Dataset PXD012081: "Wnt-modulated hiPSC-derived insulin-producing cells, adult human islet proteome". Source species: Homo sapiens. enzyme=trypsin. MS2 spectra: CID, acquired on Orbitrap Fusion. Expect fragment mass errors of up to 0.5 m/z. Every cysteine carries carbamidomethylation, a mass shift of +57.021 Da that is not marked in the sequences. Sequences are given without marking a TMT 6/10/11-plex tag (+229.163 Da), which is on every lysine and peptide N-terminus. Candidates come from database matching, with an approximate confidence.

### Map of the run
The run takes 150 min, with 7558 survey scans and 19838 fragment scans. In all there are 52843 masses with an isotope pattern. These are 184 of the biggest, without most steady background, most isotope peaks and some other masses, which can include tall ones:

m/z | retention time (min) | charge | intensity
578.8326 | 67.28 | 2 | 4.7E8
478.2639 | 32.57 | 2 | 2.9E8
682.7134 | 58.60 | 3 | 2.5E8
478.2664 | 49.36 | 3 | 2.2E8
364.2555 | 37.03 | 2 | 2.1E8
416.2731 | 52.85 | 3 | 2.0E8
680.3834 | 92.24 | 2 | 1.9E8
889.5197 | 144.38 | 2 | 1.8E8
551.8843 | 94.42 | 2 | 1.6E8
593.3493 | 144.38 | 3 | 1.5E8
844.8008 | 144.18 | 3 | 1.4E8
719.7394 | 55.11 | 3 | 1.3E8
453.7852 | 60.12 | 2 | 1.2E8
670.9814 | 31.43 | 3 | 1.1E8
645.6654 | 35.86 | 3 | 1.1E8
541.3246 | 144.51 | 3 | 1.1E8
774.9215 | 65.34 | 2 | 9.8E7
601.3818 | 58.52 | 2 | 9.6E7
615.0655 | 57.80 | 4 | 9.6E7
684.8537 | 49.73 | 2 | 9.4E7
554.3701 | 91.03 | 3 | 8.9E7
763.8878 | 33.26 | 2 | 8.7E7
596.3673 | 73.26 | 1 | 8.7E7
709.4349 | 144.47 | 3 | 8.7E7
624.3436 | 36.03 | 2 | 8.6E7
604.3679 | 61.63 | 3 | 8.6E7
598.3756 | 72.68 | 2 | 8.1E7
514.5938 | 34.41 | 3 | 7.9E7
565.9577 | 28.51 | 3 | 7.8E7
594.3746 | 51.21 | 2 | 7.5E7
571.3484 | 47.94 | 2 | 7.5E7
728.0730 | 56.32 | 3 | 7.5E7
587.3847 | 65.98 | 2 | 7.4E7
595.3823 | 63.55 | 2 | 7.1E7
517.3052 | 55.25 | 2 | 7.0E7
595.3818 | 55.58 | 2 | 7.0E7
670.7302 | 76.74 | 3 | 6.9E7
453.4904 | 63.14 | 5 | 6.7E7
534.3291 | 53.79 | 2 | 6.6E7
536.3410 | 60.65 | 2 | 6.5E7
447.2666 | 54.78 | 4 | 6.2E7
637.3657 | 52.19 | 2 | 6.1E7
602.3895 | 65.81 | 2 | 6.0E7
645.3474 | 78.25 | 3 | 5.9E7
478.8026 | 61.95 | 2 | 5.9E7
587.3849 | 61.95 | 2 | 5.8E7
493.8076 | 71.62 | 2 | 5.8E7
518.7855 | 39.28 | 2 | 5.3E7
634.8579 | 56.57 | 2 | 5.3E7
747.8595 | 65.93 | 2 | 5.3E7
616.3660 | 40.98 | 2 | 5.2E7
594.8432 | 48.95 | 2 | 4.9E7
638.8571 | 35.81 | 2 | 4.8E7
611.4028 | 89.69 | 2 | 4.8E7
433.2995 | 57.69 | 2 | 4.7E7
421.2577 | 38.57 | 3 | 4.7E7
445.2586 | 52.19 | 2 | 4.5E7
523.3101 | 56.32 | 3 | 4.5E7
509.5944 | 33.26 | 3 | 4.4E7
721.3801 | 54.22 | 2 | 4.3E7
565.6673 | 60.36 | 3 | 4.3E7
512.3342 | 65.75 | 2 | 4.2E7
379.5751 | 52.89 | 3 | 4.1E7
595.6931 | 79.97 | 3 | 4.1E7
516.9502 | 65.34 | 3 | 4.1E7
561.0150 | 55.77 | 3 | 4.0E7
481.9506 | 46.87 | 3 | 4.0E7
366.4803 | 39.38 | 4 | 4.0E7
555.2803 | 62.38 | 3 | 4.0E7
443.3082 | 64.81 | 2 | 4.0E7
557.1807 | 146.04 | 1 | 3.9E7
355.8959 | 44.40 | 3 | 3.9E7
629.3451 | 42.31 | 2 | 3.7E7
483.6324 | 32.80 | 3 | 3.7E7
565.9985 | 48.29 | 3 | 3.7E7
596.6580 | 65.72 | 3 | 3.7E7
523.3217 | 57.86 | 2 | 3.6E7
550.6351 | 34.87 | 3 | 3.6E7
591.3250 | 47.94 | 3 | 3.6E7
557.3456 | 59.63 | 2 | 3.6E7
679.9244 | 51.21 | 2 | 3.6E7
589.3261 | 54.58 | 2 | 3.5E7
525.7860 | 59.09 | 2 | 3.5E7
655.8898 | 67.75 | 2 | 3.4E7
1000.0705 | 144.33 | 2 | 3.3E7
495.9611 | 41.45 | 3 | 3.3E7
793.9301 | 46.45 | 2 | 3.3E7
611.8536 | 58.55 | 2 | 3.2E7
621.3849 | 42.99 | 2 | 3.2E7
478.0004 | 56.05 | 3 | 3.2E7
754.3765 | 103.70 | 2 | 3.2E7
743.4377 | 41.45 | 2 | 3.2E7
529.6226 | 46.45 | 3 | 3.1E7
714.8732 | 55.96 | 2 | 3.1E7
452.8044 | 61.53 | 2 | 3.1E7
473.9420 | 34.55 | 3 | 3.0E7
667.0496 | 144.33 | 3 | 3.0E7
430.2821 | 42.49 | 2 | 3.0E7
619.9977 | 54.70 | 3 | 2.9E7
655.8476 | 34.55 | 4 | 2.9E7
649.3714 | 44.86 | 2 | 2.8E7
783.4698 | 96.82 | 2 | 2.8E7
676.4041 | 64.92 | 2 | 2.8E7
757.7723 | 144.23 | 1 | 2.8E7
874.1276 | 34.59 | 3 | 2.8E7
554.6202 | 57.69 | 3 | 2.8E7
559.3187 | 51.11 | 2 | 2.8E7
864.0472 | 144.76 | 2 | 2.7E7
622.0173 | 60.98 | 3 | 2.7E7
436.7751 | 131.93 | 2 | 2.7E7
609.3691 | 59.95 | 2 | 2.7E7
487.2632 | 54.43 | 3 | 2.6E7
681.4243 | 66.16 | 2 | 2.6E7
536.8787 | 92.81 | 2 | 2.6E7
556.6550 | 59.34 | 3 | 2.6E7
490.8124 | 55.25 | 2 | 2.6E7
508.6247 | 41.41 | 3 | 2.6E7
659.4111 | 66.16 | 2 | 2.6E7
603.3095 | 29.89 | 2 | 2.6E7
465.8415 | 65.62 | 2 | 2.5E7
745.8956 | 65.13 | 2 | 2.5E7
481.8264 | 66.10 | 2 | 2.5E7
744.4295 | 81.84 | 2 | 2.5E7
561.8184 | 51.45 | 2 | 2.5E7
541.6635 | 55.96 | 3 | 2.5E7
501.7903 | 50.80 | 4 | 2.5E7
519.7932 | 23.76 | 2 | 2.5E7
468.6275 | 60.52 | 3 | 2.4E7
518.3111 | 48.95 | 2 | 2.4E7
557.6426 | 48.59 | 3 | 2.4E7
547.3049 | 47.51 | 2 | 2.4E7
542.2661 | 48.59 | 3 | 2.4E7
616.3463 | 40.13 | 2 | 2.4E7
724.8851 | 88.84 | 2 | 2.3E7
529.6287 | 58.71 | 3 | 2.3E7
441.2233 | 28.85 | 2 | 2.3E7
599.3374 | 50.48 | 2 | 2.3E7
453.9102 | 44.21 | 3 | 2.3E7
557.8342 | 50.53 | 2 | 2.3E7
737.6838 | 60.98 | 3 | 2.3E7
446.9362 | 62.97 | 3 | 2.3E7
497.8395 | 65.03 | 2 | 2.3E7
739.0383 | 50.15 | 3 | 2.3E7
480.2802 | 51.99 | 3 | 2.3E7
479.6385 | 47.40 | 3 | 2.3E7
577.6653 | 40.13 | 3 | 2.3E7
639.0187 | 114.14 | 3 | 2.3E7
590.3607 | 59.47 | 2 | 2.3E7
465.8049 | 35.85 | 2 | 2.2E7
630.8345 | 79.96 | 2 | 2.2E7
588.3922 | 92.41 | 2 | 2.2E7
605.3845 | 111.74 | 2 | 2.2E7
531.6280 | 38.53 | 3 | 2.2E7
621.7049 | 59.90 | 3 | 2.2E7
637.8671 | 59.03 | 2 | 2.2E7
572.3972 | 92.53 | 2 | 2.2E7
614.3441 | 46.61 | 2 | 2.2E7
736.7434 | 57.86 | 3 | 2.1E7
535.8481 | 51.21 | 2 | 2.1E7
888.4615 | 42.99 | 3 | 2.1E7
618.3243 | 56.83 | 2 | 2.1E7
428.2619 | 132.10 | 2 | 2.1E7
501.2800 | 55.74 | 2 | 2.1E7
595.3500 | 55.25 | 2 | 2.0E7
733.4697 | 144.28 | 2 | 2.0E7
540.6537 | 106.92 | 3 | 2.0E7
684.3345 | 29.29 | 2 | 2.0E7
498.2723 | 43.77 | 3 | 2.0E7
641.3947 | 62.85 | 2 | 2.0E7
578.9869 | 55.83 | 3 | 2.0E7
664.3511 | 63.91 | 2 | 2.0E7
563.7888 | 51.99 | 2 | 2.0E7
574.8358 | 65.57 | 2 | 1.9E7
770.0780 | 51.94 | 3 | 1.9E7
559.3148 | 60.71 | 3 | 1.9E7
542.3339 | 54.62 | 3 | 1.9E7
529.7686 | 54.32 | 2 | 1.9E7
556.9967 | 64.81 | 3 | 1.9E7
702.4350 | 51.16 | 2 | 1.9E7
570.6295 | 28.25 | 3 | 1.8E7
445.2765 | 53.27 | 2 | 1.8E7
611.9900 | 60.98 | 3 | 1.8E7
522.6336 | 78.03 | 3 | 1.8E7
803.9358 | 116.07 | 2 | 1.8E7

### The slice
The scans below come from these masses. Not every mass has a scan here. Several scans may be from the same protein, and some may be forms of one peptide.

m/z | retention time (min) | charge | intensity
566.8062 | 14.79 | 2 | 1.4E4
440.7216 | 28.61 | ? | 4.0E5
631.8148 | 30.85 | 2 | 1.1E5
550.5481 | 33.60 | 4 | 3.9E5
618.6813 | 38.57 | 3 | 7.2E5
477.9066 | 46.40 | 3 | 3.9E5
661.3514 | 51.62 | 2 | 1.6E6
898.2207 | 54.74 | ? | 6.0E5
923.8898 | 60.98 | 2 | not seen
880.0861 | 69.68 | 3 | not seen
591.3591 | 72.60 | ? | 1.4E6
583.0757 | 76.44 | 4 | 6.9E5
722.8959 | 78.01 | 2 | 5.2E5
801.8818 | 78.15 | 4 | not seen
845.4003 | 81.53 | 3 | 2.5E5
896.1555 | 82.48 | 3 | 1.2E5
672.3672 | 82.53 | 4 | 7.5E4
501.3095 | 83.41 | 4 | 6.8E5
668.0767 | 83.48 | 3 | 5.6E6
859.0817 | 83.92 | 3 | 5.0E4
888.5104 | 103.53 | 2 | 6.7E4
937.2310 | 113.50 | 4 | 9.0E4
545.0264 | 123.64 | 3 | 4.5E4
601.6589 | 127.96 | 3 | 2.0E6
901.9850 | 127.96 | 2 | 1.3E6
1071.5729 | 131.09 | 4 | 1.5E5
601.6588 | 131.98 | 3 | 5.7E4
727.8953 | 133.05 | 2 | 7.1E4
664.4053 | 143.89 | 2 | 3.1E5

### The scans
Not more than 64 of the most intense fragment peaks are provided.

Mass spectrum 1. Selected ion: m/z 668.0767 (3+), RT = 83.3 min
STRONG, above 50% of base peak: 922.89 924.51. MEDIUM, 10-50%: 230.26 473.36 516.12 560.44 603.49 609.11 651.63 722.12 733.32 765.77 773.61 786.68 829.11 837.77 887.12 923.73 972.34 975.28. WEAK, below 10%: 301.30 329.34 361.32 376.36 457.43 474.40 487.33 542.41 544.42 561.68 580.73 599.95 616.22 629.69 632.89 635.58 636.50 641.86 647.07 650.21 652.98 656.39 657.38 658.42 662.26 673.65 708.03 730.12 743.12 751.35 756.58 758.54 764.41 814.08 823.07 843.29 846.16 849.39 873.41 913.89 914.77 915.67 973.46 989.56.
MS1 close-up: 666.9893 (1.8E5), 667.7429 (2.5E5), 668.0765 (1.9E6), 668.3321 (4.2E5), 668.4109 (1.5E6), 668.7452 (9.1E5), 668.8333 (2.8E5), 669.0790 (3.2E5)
Assignments: 301.30 = a1, 329.34 = b1, 376.36 = y1, 457.43 = b2, 473.36 = y2, 474.40 = y2 M+1, 516.12 = y5²⁺ or y10³⁺, 542.41 = y3-H2O, 544.42 = b3, 560.44 = y3, 609.11 = y7²⁺, 673.65 = y8²⁺ or y4, 722.12 = b9²⁺, 730.12 = y9²⁺, 756.58 = b10-H2O²⁺, 758.54 = a5, 765.77 = b10²⁺, 773.61 = y10²⁺, 786.68 = b5, 814.08 = b11²⁺, 837.77 = y11²⁺
Possible sequences:
  VQSLEGEKLSPK (confidence 0.99)
Source protein: Microtubule-associated protein 1B (MAP1B, P46821)

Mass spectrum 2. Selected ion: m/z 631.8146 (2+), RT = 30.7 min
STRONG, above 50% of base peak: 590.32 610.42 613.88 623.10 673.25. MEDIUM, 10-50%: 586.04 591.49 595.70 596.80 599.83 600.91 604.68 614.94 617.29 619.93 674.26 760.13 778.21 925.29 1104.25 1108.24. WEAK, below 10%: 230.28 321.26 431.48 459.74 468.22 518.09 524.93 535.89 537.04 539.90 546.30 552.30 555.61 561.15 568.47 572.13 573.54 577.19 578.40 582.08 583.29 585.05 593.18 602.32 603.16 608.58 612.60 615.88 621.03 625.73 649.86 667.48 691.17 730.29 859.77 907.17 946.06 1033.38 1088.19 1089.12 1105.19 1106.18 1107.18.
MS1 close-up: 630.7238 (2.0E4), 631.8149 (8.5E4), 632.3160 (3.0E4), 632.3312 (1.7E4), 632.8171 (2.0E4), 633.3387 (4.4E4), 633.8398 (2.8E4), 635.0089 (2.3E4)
Assignments: 590.32 = b4, 591.49 = b4 M+1, 623.10 = precursor-H2O²⁺, 673.25 = y5, 674.26 = y5 M+1, 691.17 = b5, 760.13 = b6-H2O, 778.21 = b6, 907.17 = b7-H2O, 925.29 = b7, 1088.19 = b8, 1089.12 = b8 M+1
Possible sequences:
  SGTDTSFYR (confidence 0.99)
Source protein: von Willebrand factor A domain-containing protein 8 (VWA8, A3KMH1)

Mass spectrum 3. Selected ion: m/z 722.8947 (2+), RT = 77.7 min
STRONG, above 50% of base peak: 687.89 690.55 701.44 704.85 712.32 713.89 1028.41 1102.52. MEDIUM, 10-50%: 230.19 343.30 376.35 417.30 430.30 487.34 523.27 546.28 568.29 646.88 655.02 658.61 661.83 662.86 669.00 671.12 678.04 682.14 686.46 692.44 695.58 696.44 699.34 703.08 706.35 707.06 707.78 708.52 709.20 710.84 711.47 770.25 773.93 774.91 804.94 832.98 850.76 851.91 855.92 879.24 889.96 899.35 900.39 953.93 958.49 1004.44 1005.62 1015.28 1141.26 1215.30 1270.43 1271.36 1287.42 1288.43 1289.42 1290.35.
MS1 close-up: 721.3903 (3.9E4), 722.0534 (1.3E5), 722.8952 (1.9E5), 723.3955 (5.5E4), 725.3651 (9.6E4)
Assignments: 343.30 = b1, 417.30 = y3, 430.30 = b2, 487.34 = b3, 546.28 = y4, 671.12 = b5, 713.89 = precursor-H2O²⁺, 770.25 = b6, 899.35 = b7, 900.39 = b7 M+1, 958.49 = y8, 1015.28 = y9, 1028.41 = b8, 1102.52 = y10, 1270.43 = b10, 1271.36 = b10 M+1
Possible sequences:
  LSGPSVEELER (confidence 0.99)
Source protein: Golgi-associated PDZ and coiled-coil motif-containing protein (GOPC, Q9HD26)

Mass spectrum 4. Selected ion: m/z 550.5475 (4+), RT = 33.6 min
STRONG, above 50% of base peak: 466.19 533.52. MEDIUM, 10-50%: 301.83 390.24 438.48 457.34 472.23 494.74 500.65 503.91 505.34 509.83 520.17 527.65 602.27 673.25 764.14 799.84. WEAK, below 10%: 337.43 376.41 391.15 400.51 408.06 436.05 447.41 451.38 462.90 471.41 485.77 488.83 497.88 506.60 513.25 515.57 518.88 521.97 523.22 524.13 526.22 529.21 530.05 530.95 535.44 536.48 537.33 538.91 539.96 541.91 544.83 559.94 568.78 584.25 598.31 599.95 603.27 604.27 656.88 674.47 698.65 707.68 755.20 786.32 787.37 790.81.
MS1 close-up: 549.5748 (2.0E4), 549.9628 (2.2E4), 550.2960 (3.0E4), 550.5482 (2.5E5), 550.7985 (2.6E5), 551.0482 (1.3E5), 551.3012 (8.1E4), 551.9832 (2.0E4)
Assignments: 301.83 = y6²⁺, 390.24 = y4, 391.15 = y4 M+1, 472.23 = b8³⁺, 505.34 = y5, 509.83 = b9³⁺, 520.17 = b5²⁺, 533.52 = b10³⁺, 602.27 = y6, 603.27 = y6 M+1, 604.27 = b12³⁺, 673.25 = y7, 707.68 = b8²⁺, 764.14 = b9²⁺, 786.32 = y8, 787.37 = y8 M+1, 799.84 = b10²⁺
Possible sequences:
  KSNIHCNTIAPN[Deamidated]AGSR (confidence 0.90)
Source protein: Peroxisomal multifunctional enzyme type 2 (HSD17B4, P51659)

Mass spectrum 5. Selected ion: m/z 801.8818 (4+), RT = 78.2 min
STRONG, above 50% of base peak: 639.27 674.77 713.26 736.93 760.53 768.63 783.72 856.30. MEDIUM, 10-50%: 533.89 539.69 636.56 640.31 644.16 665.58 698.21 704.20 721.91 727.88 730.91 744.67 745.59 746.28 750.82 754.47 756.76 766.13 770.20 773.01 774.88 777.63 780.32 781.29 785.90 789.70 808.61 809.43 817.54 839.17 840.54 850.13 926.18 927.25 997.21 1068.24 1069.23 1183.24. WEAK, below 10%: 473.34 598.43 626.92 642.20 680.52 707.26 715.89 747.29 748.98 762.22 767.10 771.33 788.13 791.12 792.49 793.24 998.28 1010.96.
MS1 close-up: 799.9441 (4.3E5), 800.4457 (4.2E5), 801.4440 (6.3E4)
Assignments: 639.27 = y5, 640.31 = y5 M+1, 642.20 = b14-H3PO4³⁺, 674.77 = b14³⁺, 713.26 = b15³⁺, 736.93 = b16³⁺ or y14-H2O²⁺, 746.28 = y14²⁺, 760.53 = b17³⁺, 777.63 = precursor-H3PO4⁴⁺, 817.54 = b3, 839.17 = y7, 856.30 = b20³⁺, 926.18 = y8, 927.25 = y8 M+1, 997.21 = y9, 998.28 = y9 M+1, 1068.24 = y10, 1183.24 = y11 or b18²⁺
Possible sequences:
  EKTATCHSSSS[Phospho]PPIDAASAEPYGFR (confidence 0.70)
  EKTATCHSSS[Phospho]SPPIDAASAEPYGFR (confidence 0.10)
Source protein: Microtubule-associated protein 1B (MAP1B, P46821), if the peptide is right

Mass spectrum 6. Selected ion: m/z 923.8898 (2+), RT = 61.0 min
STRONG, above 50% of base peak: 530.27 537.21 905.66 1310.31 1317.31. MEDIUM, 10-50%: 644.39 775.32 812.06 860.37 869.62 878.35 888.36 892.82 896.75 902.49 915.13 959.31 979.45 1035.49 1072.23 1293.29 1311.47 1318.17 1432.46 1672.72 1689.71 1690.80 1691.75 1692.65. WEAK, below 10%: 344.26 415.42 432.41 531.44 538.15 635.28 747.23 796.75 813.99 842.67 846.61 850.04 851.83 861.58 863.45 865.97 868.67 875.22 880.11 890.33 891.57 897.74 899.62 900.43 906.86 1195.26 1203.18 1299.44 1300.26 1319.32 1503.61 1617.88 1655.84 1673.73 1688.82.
Assignments: 344.26 = b1, 415.42 = b2, 530.27 = b3, 531.44 = b3 M+1, 537.21 = y4, 538.15 = y4 M+1, 635.28 = y5-NH3, 644.39 = b4, 775.32 = b5, 860.37 = a6, 888.36 = b6, 915.13 = precursor-H2O²⁺, 959.31 = y7, 1035.49 = b7, 1299.44 = y10-H2O, 1317.31 = y10, 1318.17 = y10 M+1, 1432.46 = y11, 1503.61 = y12, 1672.72 = b12, 1673.73 = b12 M+1
Possible sequences:
  NADNMLFCDSCDR (confidence 0.99)
Source protein: Histone acetyltransferase KAT6A (KAT6A, Q92794) (or a close relative)

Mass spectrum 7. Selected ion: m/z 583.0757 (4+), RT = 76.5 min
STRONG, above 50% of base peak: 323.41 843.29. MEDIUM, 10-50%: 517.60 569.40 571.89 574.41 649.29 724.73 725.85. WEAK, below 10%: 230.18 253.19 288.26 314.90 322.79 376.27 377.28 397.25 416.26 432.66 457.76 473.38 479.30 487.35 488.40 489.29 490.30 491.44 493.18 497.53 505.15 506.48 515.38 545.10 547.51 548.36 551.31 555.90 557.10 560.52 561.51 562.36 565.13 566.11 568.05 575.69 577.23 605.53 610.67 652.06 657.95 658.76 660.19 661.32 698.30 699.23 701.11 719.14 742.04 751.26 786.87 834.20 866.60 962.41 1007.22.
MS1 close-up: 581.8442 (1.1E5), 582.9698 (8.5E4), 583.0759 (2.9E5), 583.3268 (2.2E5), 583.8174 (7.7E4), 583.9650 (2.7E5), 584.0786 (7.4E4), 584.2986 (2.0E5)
Assignments: 323.41 = y3²⁺, 376.27 = y1, 377.28 = y1 M+1, 517.60 = y7²⁺, 649.29 = b7²⁺, 742.04 = b9²⁺, 843.29 = b11²⁺, 1007.22 = y13²⁺
Possible sequences:
  SKFCEADVSSDLRK (confidence 0.99)
Source protein: Histone PARylation factor 1 (HPF1, Q9NWY4) (or a close relative)

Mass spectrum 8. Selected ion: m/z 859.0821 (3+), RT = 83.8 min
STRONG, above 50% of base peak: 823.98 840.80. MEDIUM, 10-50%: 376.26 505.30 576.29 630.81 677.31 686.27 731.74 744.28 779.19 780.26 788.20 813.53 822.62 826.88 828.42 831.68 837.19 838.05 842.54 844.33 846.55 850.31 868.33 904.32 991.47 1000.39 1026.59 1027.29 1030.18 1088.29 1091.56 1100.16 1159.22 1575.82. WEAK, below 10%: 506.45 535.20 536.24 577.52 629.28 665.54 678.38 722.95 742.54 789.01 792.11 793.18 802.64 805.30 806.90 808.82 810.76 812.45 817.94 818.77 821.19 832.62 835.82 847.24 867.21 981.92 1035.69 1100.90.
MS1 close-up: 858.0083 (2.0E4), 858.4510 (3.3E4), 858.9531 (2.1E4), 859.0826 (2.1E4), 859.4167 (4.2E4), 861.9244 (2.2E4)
Assignments: 376.26 = y1, 505.30 = y2, 506.45 = y2 M+1, 576.29 = y3, 630.81 = b9²⁺, 665.54 = b10-H2O²⁺, 677.31 = y4, 678.38 = y4 M+1, 722.95 = b11-H2O²⁺, 731.74 = b11²⁺, 780.26 = b5, 788.20 = b12²⁺, 850.31 = b6-NH3, 868.33 = b13²⁺, 991.47 = b15-H2O²⁺, 1000.39 = y6, 1027.29 = b16-H2O²⁺, 1091.56 = b17-H2O²⁺, 1575.82 = b12
Possible sequences:
  QASTYSYETSDLCYTAEK (confidence 0.99)
Source protein: Microtubule-associated protein 1B (MAP1B, P46821)

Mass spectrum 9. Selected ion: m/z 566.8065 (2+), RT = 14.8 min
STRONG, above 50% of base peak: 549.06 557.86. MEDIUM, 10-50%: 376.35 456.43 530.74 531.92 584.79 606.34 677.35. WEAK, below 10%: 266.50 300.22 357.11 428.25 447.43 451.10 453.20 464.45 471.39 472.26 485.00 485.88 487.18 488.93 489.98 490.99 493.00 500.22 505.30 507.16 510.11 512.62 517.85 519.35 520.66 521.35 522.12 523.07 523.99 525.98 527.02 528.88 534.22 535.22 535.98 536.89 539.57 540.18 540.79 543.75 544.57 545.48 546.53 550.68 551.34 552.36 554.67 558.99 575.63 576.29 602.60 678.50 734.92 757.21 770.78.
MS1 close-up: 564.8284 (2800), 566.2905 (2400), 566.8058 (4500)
Assignments: no ion series assigned
Possible sequences: no peptide assigned

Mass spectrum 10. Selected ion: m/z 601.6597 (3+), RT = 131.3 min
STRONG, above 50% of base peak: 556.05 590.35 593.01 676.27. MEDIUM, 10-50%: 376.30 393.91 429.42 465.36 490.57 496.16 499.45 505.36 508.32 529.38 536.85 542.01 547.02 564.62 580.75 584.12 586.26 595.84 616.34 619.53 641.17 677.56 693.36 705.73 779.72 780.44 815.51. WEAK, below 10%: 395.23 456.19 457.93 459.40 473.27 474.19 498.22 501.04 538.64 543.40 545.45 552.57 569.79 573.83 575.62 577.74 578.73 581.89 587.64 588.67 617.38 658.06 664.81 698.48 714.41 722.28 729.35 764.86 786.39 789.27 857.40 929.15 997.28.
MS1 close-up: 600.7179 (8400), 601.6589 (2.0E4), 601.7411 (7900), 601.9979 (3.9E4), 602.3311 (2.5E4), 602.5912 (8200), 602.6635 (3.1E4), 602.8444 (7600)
Assignments: 376.30 = y1, 499.45 = b7²⁺, 505.36 = y2, 547.02 = b8-H2O²⁺, 556.05 = b8²⁺, 564.62 = y8²⁺, 595.84 = precursor-H2O³⁺, 641.17 = b10-H2O²⁺, 664.81 = y10²⁺, 676.27 = b4, 693.36 = y4, 714.41 = b11²⁺
Possible sequences:
  DMSLYASLTSEK (confidence 0.98)
Source protein: Microtubule-associated protein 1B (MAP1B, P46821)

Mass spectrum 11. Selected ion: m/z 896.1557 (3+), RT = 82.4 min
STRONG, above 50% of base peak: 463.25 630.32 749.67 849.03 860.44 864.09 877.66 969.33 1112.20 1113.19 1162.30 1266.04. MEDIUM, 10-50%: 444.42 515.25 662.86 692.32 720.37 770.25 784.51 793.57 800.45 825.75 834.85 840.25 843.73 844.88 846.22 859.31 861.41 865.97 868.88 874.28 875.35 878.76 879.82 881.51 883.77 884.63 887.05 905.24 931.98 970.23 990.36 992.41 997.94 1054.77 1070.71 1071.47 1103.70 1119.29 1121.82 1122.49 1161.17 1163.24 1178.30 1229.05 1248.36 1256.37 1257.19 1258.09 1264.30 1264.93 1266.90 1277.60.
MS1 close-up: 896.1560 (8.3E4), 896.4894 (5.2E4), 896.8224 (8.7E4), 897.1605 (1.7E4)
Assignments: 444.42 = b2, 463.25 = y2, 692.32 = y4 or b4, 720.37 = b9²⁺, 749.67 = y5, 784.51 = b10²⁺, 793.57 = b5, 840.25 = b11-H2O²⁺, 849.03 = b11²⁺, 860.44 = y11²⁺, 877.66 = y6, 878.76 = y6 M+1, 997.94 = y14²⁺ or b14²⁺, 1071.47 = y15²⁺, 1122.49 = y16²⁺
Possible sequences:
  TITFTSSKNEELQGNDSK (confidence 0.99)
Source protein: Zinc finger MYM-type protein 2 (ZMYM2, Q9UBW7)

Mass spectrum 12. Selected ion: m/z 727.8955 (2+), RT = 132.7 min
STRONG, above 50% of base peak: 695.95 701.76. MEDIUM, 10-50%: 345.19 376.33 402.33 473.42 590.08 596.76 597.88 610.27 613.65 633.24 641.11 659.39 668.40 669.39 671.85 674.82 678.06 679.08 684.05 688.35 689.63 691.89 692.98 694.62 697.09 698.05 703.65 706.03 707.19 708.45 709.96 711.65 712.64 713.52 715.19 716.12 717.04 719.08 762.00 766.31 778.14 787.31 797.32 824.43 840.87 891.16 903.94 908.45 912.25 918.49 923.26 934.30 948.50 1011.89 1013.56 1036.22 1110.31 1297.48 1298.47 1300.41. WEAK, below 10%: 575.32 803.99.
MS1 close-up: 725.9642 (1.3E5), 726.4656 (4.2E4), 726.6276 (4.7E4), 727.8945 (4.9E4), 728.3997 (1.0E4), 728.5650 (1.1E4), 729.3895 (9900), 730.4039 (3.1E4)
Assignments: 345.19 = b1, 590.08 = b4, 719.08 = precursor-H2O²⁺, 778.14 = y6, 923.26 = b7, 1036.22 = b8, 1110.31 = y10
Possible sequences:
  DSTGSFVLPFR (confidence 0.90)
Source protein: Guanine nucleotide exchange factor C9orf72 (C9orf72, Q96LT7)

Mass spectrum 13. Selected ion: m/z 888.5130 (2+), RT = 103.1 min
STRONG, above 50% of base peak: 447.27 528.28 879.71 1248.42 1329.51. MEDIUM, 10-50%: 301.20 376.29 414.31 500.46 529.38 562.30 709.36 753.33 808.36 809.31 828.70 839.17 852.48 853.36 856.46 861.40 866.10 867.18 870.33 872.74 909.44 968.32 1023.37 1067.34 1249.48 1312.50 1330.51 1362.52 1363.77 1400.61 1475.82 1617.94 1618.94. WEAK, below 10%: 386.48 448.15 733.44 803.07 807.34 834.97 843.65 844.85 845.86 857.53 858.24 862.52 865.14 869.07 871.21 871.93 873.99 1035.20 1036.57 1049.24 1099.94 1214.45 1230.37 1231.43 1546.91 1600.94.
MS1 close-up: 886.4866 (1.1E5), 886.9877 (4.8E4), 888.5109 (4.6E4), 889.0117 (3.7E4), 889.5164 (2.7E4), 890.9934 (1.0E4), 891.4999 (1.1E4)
Assignments: 301.20 = b1, 376.29 = y1, 414.31 = b2, 447.27 = y2, 448.15 = y2 M+1, 528.28 = b3, 529.38 = b3 M+1, 562.30 = y3, 709.36 = y4, 753.33 = b5, 808.36 = y5, 867.18 = b6, 879.71 = precursor-H2O²⁺, 909.44 = y6, 968.32 = b7, 1023.37 = y7, 1049.24 = b8-H2O, 1067.34 = b8, 1214.45 = b9, 1248.42 = y9, 1249.48 = y9 M+1, 1312.50 = b10-NH3, 1329.51 = b10, 1330.51 = b10 M+1, 1362.52 = y10, 1400.61 = b11, 1475.82 = y11
Possible sequences:
  ALNPQNTVFDAK (confidence 0.90)
Source protein: Heat shock 70 kDa protein 1A (HSPA1A, P0DMV8)

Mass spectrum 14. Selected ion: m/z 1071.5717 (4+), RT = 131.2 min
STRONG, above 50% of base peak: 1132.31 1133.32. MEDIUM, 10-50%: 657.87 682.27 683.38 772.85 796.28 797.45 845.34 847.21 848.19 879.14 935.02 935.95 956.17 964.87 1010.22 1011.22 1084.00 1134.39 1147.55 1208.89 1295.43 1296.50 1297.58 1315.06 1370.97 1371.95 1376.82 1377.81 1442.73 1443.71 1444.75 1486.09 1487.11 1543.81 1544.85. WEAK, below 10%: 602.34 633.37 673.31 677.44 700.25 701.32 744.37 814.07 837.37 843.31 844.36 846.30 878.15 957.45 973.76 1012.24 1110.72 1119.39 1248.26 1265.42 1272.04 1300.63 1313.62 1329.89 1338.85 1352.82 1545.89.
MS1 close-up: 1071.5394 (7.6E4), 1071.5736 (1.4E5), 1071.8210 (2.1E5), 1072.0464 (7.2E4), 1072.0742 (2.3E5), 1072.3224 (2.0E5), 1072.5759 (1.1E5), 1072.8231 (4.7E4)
Assignments: 602.34 = b4, 657.87 = b9²⁺, 673.31 = b5, 744.37 = b6, 814.07 = b12²⁺, 843.31 = b7, 845.34 = y9, 846.30 = y9 M+1, 935.02 = b14²⁺, 973.76 = y17²⁺, 1084.00 = b17²⁺, 1119.39 = b18²⁺, 1300.63 = y11-NH3, 1370.97 = b23²⁺, 1486.09 = y27²⁺, 1543.81 = y13
Possible sequences:
  GVSEAAVLKPSEELPAEATSSVEPEKDSGSAAEAPR (confidence 0.90)
Source protein: SR-related and CTD-associated factor 4 (SCAF4, O95104)

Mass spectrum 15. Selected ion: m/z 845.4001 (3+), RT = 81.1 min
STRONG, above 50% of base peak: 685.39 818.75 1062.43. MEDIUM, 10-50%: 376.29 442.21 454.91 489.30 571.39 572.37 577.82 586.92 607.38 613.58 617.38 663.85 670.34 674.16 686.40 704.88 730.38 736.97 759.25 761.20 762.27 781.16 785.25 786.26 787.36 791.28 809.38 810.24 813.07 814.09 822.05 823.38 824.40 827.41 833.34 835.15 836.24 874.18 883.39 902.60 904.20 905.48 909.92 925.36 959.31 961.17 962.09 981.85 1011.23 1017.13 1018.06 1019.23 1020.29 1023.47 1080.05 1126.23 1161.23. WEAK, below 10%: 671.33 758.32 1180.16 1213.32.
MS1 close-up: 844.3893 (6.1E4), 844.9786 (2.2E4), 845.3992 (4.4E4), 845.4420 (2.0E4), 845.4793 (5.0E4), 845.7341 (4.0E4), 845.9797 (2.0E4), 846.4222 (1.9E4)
Assignments: 572.37 = b3, 607.38 = b10²⁺, 674.16 = y5, 685.39 = b4, 686.40 = b4 M+1, 704.88 = y12²⁺, 736.97 = b12²⁺, 761.20 = y6, 822.05 = b14-H2O²⁺, 874.18 = y7, 883.39 = b6, 925.36 = y17²⁺, 961.17 = y8, 962.09 = y8 M+1, 981.85 = y18²⁺, 1062.43 = y9
Possible sequences:
  VQDIPTGADSCVTSLSCDSHR (confidence 0.99)
Source protein: Regulatory-associated protein of mTOR (RPTOR, Q8N122)

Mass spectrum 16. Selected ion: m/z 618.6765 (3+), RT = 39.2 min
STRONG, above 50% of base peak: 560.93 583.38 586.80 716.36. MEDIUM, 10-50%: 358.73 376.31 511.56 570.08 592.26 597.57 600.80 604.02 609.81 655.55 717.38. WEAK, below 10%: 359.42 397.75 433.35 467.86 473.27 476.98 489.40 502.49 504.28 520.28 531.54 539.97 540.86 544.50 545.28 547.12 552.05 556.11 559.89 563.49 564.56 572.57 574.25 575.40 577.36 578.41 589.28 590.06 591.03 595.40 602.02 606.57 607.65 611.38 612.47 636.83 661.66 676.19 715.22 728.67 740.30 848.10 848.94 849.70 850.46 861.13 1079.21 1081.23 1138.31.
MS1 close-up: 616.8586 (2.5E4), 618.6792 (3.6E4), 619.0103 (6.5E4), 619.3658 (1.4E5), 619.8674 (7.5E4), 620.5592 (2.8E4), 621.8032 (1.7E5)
Assignments: 358.73 = y4²⁺, 376.31 = y1, 433.35 = b6²⁺, 473.27 = b2, 476.98 = b7²⁺, 504.28 = y2, 520.28 = b8²⁺, 560.93 = b9-H2O²⁺, 570.08 = b9²⁺, 592.26 = b3-H2O, 609.81 = b10-H2O²⁺ or b10-NH3²⁺, 716.36 = y4, 717.38 = y4 M+1
Possible sequences:
  ENHLAASSVPDQK (confidence 0.99)
Source protein: Cordon-bleu protein-like 1 (COBLL1, Q53SF7)

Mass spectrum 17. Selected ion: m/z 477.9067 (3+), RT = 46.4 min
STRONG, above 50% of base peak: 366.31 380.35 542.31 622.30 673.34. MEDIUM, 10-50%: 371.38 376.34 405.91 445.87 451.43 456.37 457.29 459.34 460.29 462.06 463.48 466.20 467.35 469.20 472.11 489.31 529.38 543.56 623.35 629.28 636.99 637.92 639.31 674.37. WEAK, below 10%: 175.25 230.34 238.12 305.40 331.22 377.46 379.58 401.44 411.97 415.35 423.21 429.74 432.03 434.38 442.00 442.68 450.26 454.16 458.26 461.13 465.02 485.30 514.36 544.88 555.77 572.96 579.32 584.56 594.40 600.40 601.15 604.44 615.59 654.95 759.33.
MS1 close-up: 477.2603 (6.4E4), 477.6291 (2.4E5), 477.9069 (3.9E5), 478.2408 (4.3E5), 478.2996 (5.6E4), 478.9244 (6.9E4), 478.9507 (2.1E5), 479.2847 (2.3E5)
Assignments: 175.25 = y1, 331.22 = b1, 371.38 = b4-H2O²⁺, 380.35 = b4²⁺, 405.91 = y6²⁺, 445.87 = b5²⁺, 459.34 = b2, 472.11 = precursor-H2O³⁺, 485.30 = y3, 542.31 = y4, 555.77 = b7²⁺, 594.40 = a3, 604.44 = b3-H2O, 622.30 = b3, 623.35 = b3 M+1, 629.28 = b8²⁺, 673.34 = y5, 674.37 = y5 M+1, 759.33 = b4
Possible sequences:
  TQYHMGYFR (confidence 0.99)
Source protein: Histone PARylation factor 1 (HPF1, Q9NWY4)

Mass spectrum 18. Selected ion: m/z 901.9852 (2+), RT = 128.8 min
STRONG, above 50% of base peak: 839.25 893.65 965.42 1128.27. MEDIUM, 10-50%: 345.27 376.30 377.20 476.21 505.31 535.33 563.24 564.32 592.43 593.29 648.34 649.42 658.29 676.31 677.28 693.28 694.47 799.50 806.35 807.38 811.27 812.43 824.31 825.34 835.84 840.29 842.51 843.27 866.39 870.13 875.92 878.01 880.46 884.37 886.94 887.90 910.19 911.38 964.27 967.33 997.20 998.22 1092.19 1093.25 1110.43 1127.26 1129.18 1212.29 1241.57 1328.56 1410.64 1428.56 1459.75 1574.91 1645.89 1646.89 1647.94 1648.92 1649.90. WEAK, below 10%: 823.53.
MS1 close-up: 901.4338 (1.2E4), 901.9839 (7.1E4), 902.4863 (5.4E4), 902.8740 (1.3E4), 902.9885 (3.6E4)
The same neutral mass as scan 10, in a different charge state, but 3 min earlier. The peaks in common include that scan's b4, y1, y2 and y4.
Assignments: 345.27 = b1, 376.30 = y1, 377.20 = y1 M+1, 476.21 = b2, 505.31 = y2, 535.33 = a3, 563.24 = b3, 564.32 = b3 M+1, 592.43 = y3, 593.29 = y3 M+1, 648.34 = a4, 658.29 = b4-H2O, 676.31 = b4, 693.28 = y4, 806.35 = y5, 807.38 = y5 M+1, 811.27 = a5, 839.25 = b5, 840.29 = b5 M+1, 964.27 = y7, 1110.43 = b8, 1127.26 = y8
Possible sequences:
  DMSLYASLTSEK (confidence 0.99)
Source protein: Microtubule-associated protein 1B (MAP1B, P46821)

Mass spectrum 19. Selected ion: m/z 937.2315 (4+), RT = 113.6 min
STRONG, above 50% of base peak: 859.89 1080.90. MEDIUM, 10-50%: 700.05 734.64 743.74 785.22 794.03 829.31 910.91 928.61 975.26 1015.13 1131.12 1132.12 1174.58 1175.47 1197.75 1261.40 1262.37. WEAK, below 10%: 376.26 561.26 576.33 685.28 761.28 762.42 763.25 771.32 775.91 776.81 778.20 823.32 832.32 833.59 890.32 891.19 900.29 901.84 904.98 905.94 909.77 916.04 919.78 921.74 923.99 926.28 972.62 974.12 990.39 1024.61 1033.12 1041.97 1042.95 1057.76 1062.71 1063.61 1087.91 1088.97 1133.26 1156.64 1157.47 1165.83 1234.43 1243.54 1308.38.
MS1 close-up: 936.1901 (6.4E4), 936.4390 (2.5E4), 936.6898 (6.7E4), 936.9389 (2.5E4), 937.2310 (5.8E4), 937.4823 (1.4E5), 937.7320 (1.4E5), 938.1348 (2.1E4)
Assignments: 376.26 = y1, 561.26 = b3, 576.33 = y3, 700.05 = b12²⁺, 743.74 = b13²⁺, 761.28 = b5, 794.03 = b14²⁺, 829.31 = y18³⁺, 832.32 = b6, 859.89 = y11²⁺, 900.29 = b16²⁺, 1015.13 = b18²⁺, 1080.90 = y15²⁺, 1131.12 = y16²⁺, 1174.58 = y17²⁺, 1243.54 = y18²⁺ or b11-H2O, 1261.40 = b11, 1262.37 = b11 M+1
Possible sequences:
  SEDSIAGSGVEHSTPDTEPGKEESWVSIK (confidence 0.98)
Source protein: A-kinase anchor protein 12 (AKAP12, Q02952)

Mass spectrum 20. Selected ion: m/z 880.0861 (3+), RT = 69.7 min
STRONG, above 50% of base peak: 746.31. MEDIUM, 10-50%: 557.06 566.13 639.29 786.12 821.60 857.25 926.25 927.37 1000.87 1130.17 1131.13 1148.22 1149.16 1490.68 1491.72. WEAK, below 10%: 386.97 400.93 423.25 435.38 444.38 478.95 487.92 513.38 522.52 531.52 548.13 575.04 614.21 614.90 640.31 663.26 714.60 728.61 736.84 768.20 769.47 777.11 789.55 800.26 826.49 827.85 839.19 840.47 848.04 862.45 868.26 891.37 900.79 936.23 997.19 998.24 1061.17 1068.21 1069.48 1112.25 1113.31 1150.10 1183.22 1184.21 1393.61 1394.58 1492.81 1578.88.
Assignments: 444.38 = b6²⁺, 639.29 = y5, 640.31 = y5 M+1, 663.26 = b4, 728.61 = b12²⁺, 746.31 = y14²⁺ or y21³⁺, 768.20 = y6, 786.12 = b13²⁺, 800.26 = b5, 821.60 = b14²⁺, 839.19 = y7, 857.25 = b15²⁺, 926.25 = y8, 927.37 = b17-H2O²⁺ or b17-NH3²⁺, 997.19 = y9, 998.24 = y9 M+1, 1000.87 = b18²⁺, 1061.17 = b8, 1068.21 = y10 or y20²⁺, 1130.17 = b20²⁺ or b9-H2O, 1148.22 = b9, 1149.16 = b9 M+1, 1393.61 = y13, 1490.68 = y14
Possible sequences:
  TATCHSSSSPPIDAASAEPYGFR (confidence 0.99)
Source protein: Microtubule-associated protein 1B (MAP1B, P46821)

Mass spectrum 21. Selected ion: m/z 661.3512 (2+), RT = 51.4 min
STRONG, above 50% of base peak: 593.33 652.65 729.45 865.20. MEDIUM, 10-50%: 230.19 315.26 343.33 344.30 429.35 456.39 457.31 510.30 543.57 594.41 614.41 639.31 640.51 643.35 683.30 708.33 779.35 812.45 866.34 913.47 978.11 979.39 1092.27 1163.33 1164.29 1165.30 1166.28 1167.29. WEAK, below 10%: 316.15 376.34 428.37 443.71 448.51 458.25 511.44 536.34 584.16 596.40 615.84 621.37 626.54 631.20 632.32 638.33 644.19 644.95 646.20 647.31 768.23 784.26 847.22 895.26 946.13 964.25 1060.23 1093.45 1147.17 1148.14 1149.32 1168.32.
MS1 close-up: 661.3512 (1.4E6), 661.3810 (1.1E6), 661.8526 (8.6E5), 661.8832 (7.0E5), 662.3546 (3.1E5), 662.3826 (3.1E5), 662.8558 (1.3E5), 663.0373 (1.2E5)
Assignments: 344.30 = b1, 429.35 = a2, 457.31 = b2, 458.25 = b2 M+1, 510.30 = y4, 511.44 = y4 M+1, 536.34 = b3-H2O, 621.37 = y5-H2O, 639.31 = y5, 652.65 = precursor-H2O²⁺, 683.30 = b4, 768.23 = y6, 812.45 = b5, 913.47 = b6
Possible sequences:
  NLPEETFSR (confidence 0.99)
Source protein: Huntingtin (HTT, P42858)

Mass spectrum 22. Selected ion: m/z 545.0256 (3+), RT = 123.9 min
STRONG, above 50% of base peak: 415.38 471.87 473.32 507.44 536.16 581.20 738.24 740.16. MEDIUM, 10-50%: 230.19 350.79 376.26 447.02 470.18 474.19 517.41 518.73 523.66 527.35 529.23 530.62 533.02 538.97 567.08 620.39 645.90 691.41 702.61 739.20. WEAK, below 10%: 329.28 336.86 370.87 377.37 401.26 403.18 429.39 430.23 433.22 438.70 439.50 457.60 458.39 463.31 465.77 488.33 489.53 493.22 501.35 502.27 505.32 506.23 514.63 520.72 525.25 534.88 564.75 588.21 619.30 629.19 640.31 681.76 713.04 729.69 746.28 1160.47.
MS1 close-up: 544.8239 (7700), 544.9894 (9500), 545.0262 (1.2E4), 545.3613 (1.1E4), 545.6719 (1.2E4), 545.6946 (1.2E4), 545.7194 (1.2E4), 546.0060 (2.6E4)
Assignments: 350.79 = b2²⁺, 376.26 = y1, 377.37 = y1 M+1, 415.38 = b3²⁺, 471.87 = b4²⁺, 473.32 = y2, 474.19 = y2 M+1, 507.44 = b5²⁺, 538.97 = precursor-H2O³⁺, 581.20 = b6²⁺, 620.39 = y3, 645.90 = y7²⁺, 691.41 = y4
Possible sequences:
  LKEIAFPK (confidence 0.99)
Source protein: STAM-binding protein (STAMBP, O95630)

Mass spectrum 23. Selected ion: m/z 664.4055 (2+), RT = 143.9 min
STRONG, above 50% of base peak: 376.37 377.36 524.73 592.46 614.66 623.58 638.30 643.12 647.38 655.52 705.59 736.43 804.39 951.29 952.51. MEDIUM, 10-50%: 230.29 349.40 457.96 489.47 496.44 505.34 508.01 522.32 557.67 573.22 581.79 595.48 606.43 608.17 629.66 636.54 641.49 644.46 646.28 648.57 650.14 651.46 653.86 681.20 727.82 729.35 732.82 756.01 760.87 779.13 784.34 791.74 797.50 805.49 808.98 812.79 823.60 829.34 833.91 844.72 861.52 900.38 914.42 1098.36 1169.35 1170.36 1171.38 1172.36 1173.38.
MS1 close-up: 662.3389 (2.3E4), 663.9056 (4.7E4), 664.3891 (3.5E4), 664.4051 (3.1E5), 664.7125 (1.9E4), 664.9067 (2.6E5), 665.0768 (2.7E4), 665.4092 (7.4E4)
Assignments: 349.40 = a1, 376.37 = y1, 496.44 = a2, 505.34 = y2, 592.46 = y3, 595.48 = a3, 623.58 = b3, 655.52 = precursor-H2O²⁺, 705.59 = y4, 736.43 = b4, 804.39 = y5, 823.60 = b5
Possible sequences:
  FFVLSEK (confidence 0.99)
Source protein: Guanine nucleotide exchange factor C9orf72 (C9orf72, Q96LT7)

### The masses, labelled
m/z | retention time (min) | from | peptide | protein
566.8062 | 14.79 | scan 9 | no label | -
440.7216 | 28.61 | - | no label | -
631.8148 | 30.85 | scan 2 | SGTDTSFYR | VWA8
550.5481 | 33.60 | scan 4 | KSNIHCNTIAPN[Deamidated]AGSR | HSD17B4
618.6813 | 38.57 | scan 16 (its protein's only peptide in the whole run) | ENHLAASSVPDQK | COBLL1 (rests on one peptide)
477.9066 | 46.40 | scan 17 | TQYHMGYFR | HPF1
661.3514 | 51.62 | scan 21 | NLPEETFSR | HTT
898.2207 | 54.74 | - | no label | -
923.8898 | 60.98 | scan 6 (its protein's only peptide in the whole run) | NADNMLFCDSCDR | KAT6A (or a close relative) (rests on one peptide)
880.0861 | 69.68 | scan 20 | TATCHSSSSPPIDAASAEPYGFR | MAP1B
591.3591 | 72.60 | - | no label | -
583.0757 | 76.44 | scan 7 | SKFCEADVSSDLRK | HPF1 (or a close relative)
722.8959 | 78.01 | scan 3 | LSGPSVEELER | GOPC
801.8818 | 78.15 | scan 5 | EKTATCHSSSS[Phospho]PPIDAASAEPYGFR (uncertain) | MAP1B, if the peptide is right
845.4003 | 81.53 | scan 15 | VQDIPTGADSCVTSLSCDSHR | RPTOR
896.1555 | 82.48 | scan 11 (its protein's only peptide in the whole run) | TITFTSSKNEELQGNDSK | ZMYM2 (rests on one peptide)
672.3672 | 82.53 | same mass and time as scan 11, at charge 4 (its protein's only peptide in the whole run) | TITFTSSKNEELQGNDSK | ZMYM2 (rests on one peptide)
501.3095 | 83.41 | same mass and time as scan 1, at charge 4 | VQSLEGEKLSPK | MAP1B
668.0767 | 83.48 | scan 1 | VQSLEGEKLSPK | MAP1B
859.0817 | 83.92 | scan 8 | QASTYSYETSDLCYTAEK | MAP1B
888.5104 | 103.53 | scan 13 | ALNPQNTVFDAK | HSPA1A
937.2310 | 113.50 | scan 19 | SEDSIAGSGVEHSTPDTEPGKEESWVSIK | AKAP12
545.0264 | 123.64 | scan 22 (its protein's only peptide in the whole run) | LKEIAFPK | STAMBP (rests on one peptide)
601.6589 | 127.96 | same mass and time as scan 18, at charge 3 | DMSLYASLTSEK | MAP1B
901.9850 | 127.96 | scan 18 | DMSLYASLTSEK | MAP1B
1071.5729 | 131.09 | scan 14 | GVSEAAVLKPSEELPAEATSSVEPEKDSGSAAEAPR | SCAF4
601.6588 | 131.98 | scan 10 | DMSLYASLTSEK | MAP1B
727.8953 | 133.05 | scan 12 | DSTGSFVLPFR | C9orf72
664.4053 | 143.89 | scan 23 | FFVLSEK | C9orf72

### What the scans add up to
- Scans 1, 8, 10, 18 and 20: 4 peptides of Microtubule-associated protein 1B (MAP1B, P46821). These scans cover residues 1758-1781, 1811-1833 and 2053-2070 of its 2468 residues. Scan 5 may belong here too.
- Scans 7 and 17: 2 peptides of Histone PARylation factor 1 (HPF1, Q9NWY4). These scans cover residues 26-39 and 125-133 of its 346 residues. 1 of the peptides could also come from a close relative.
- Scans 12 and 23: 2 peptides of Guanine nucleotide exchange factor C9orf72 (C9orf72, Q96LT7). These scans cover residues 84-90 and 286-296 of its 481 residues.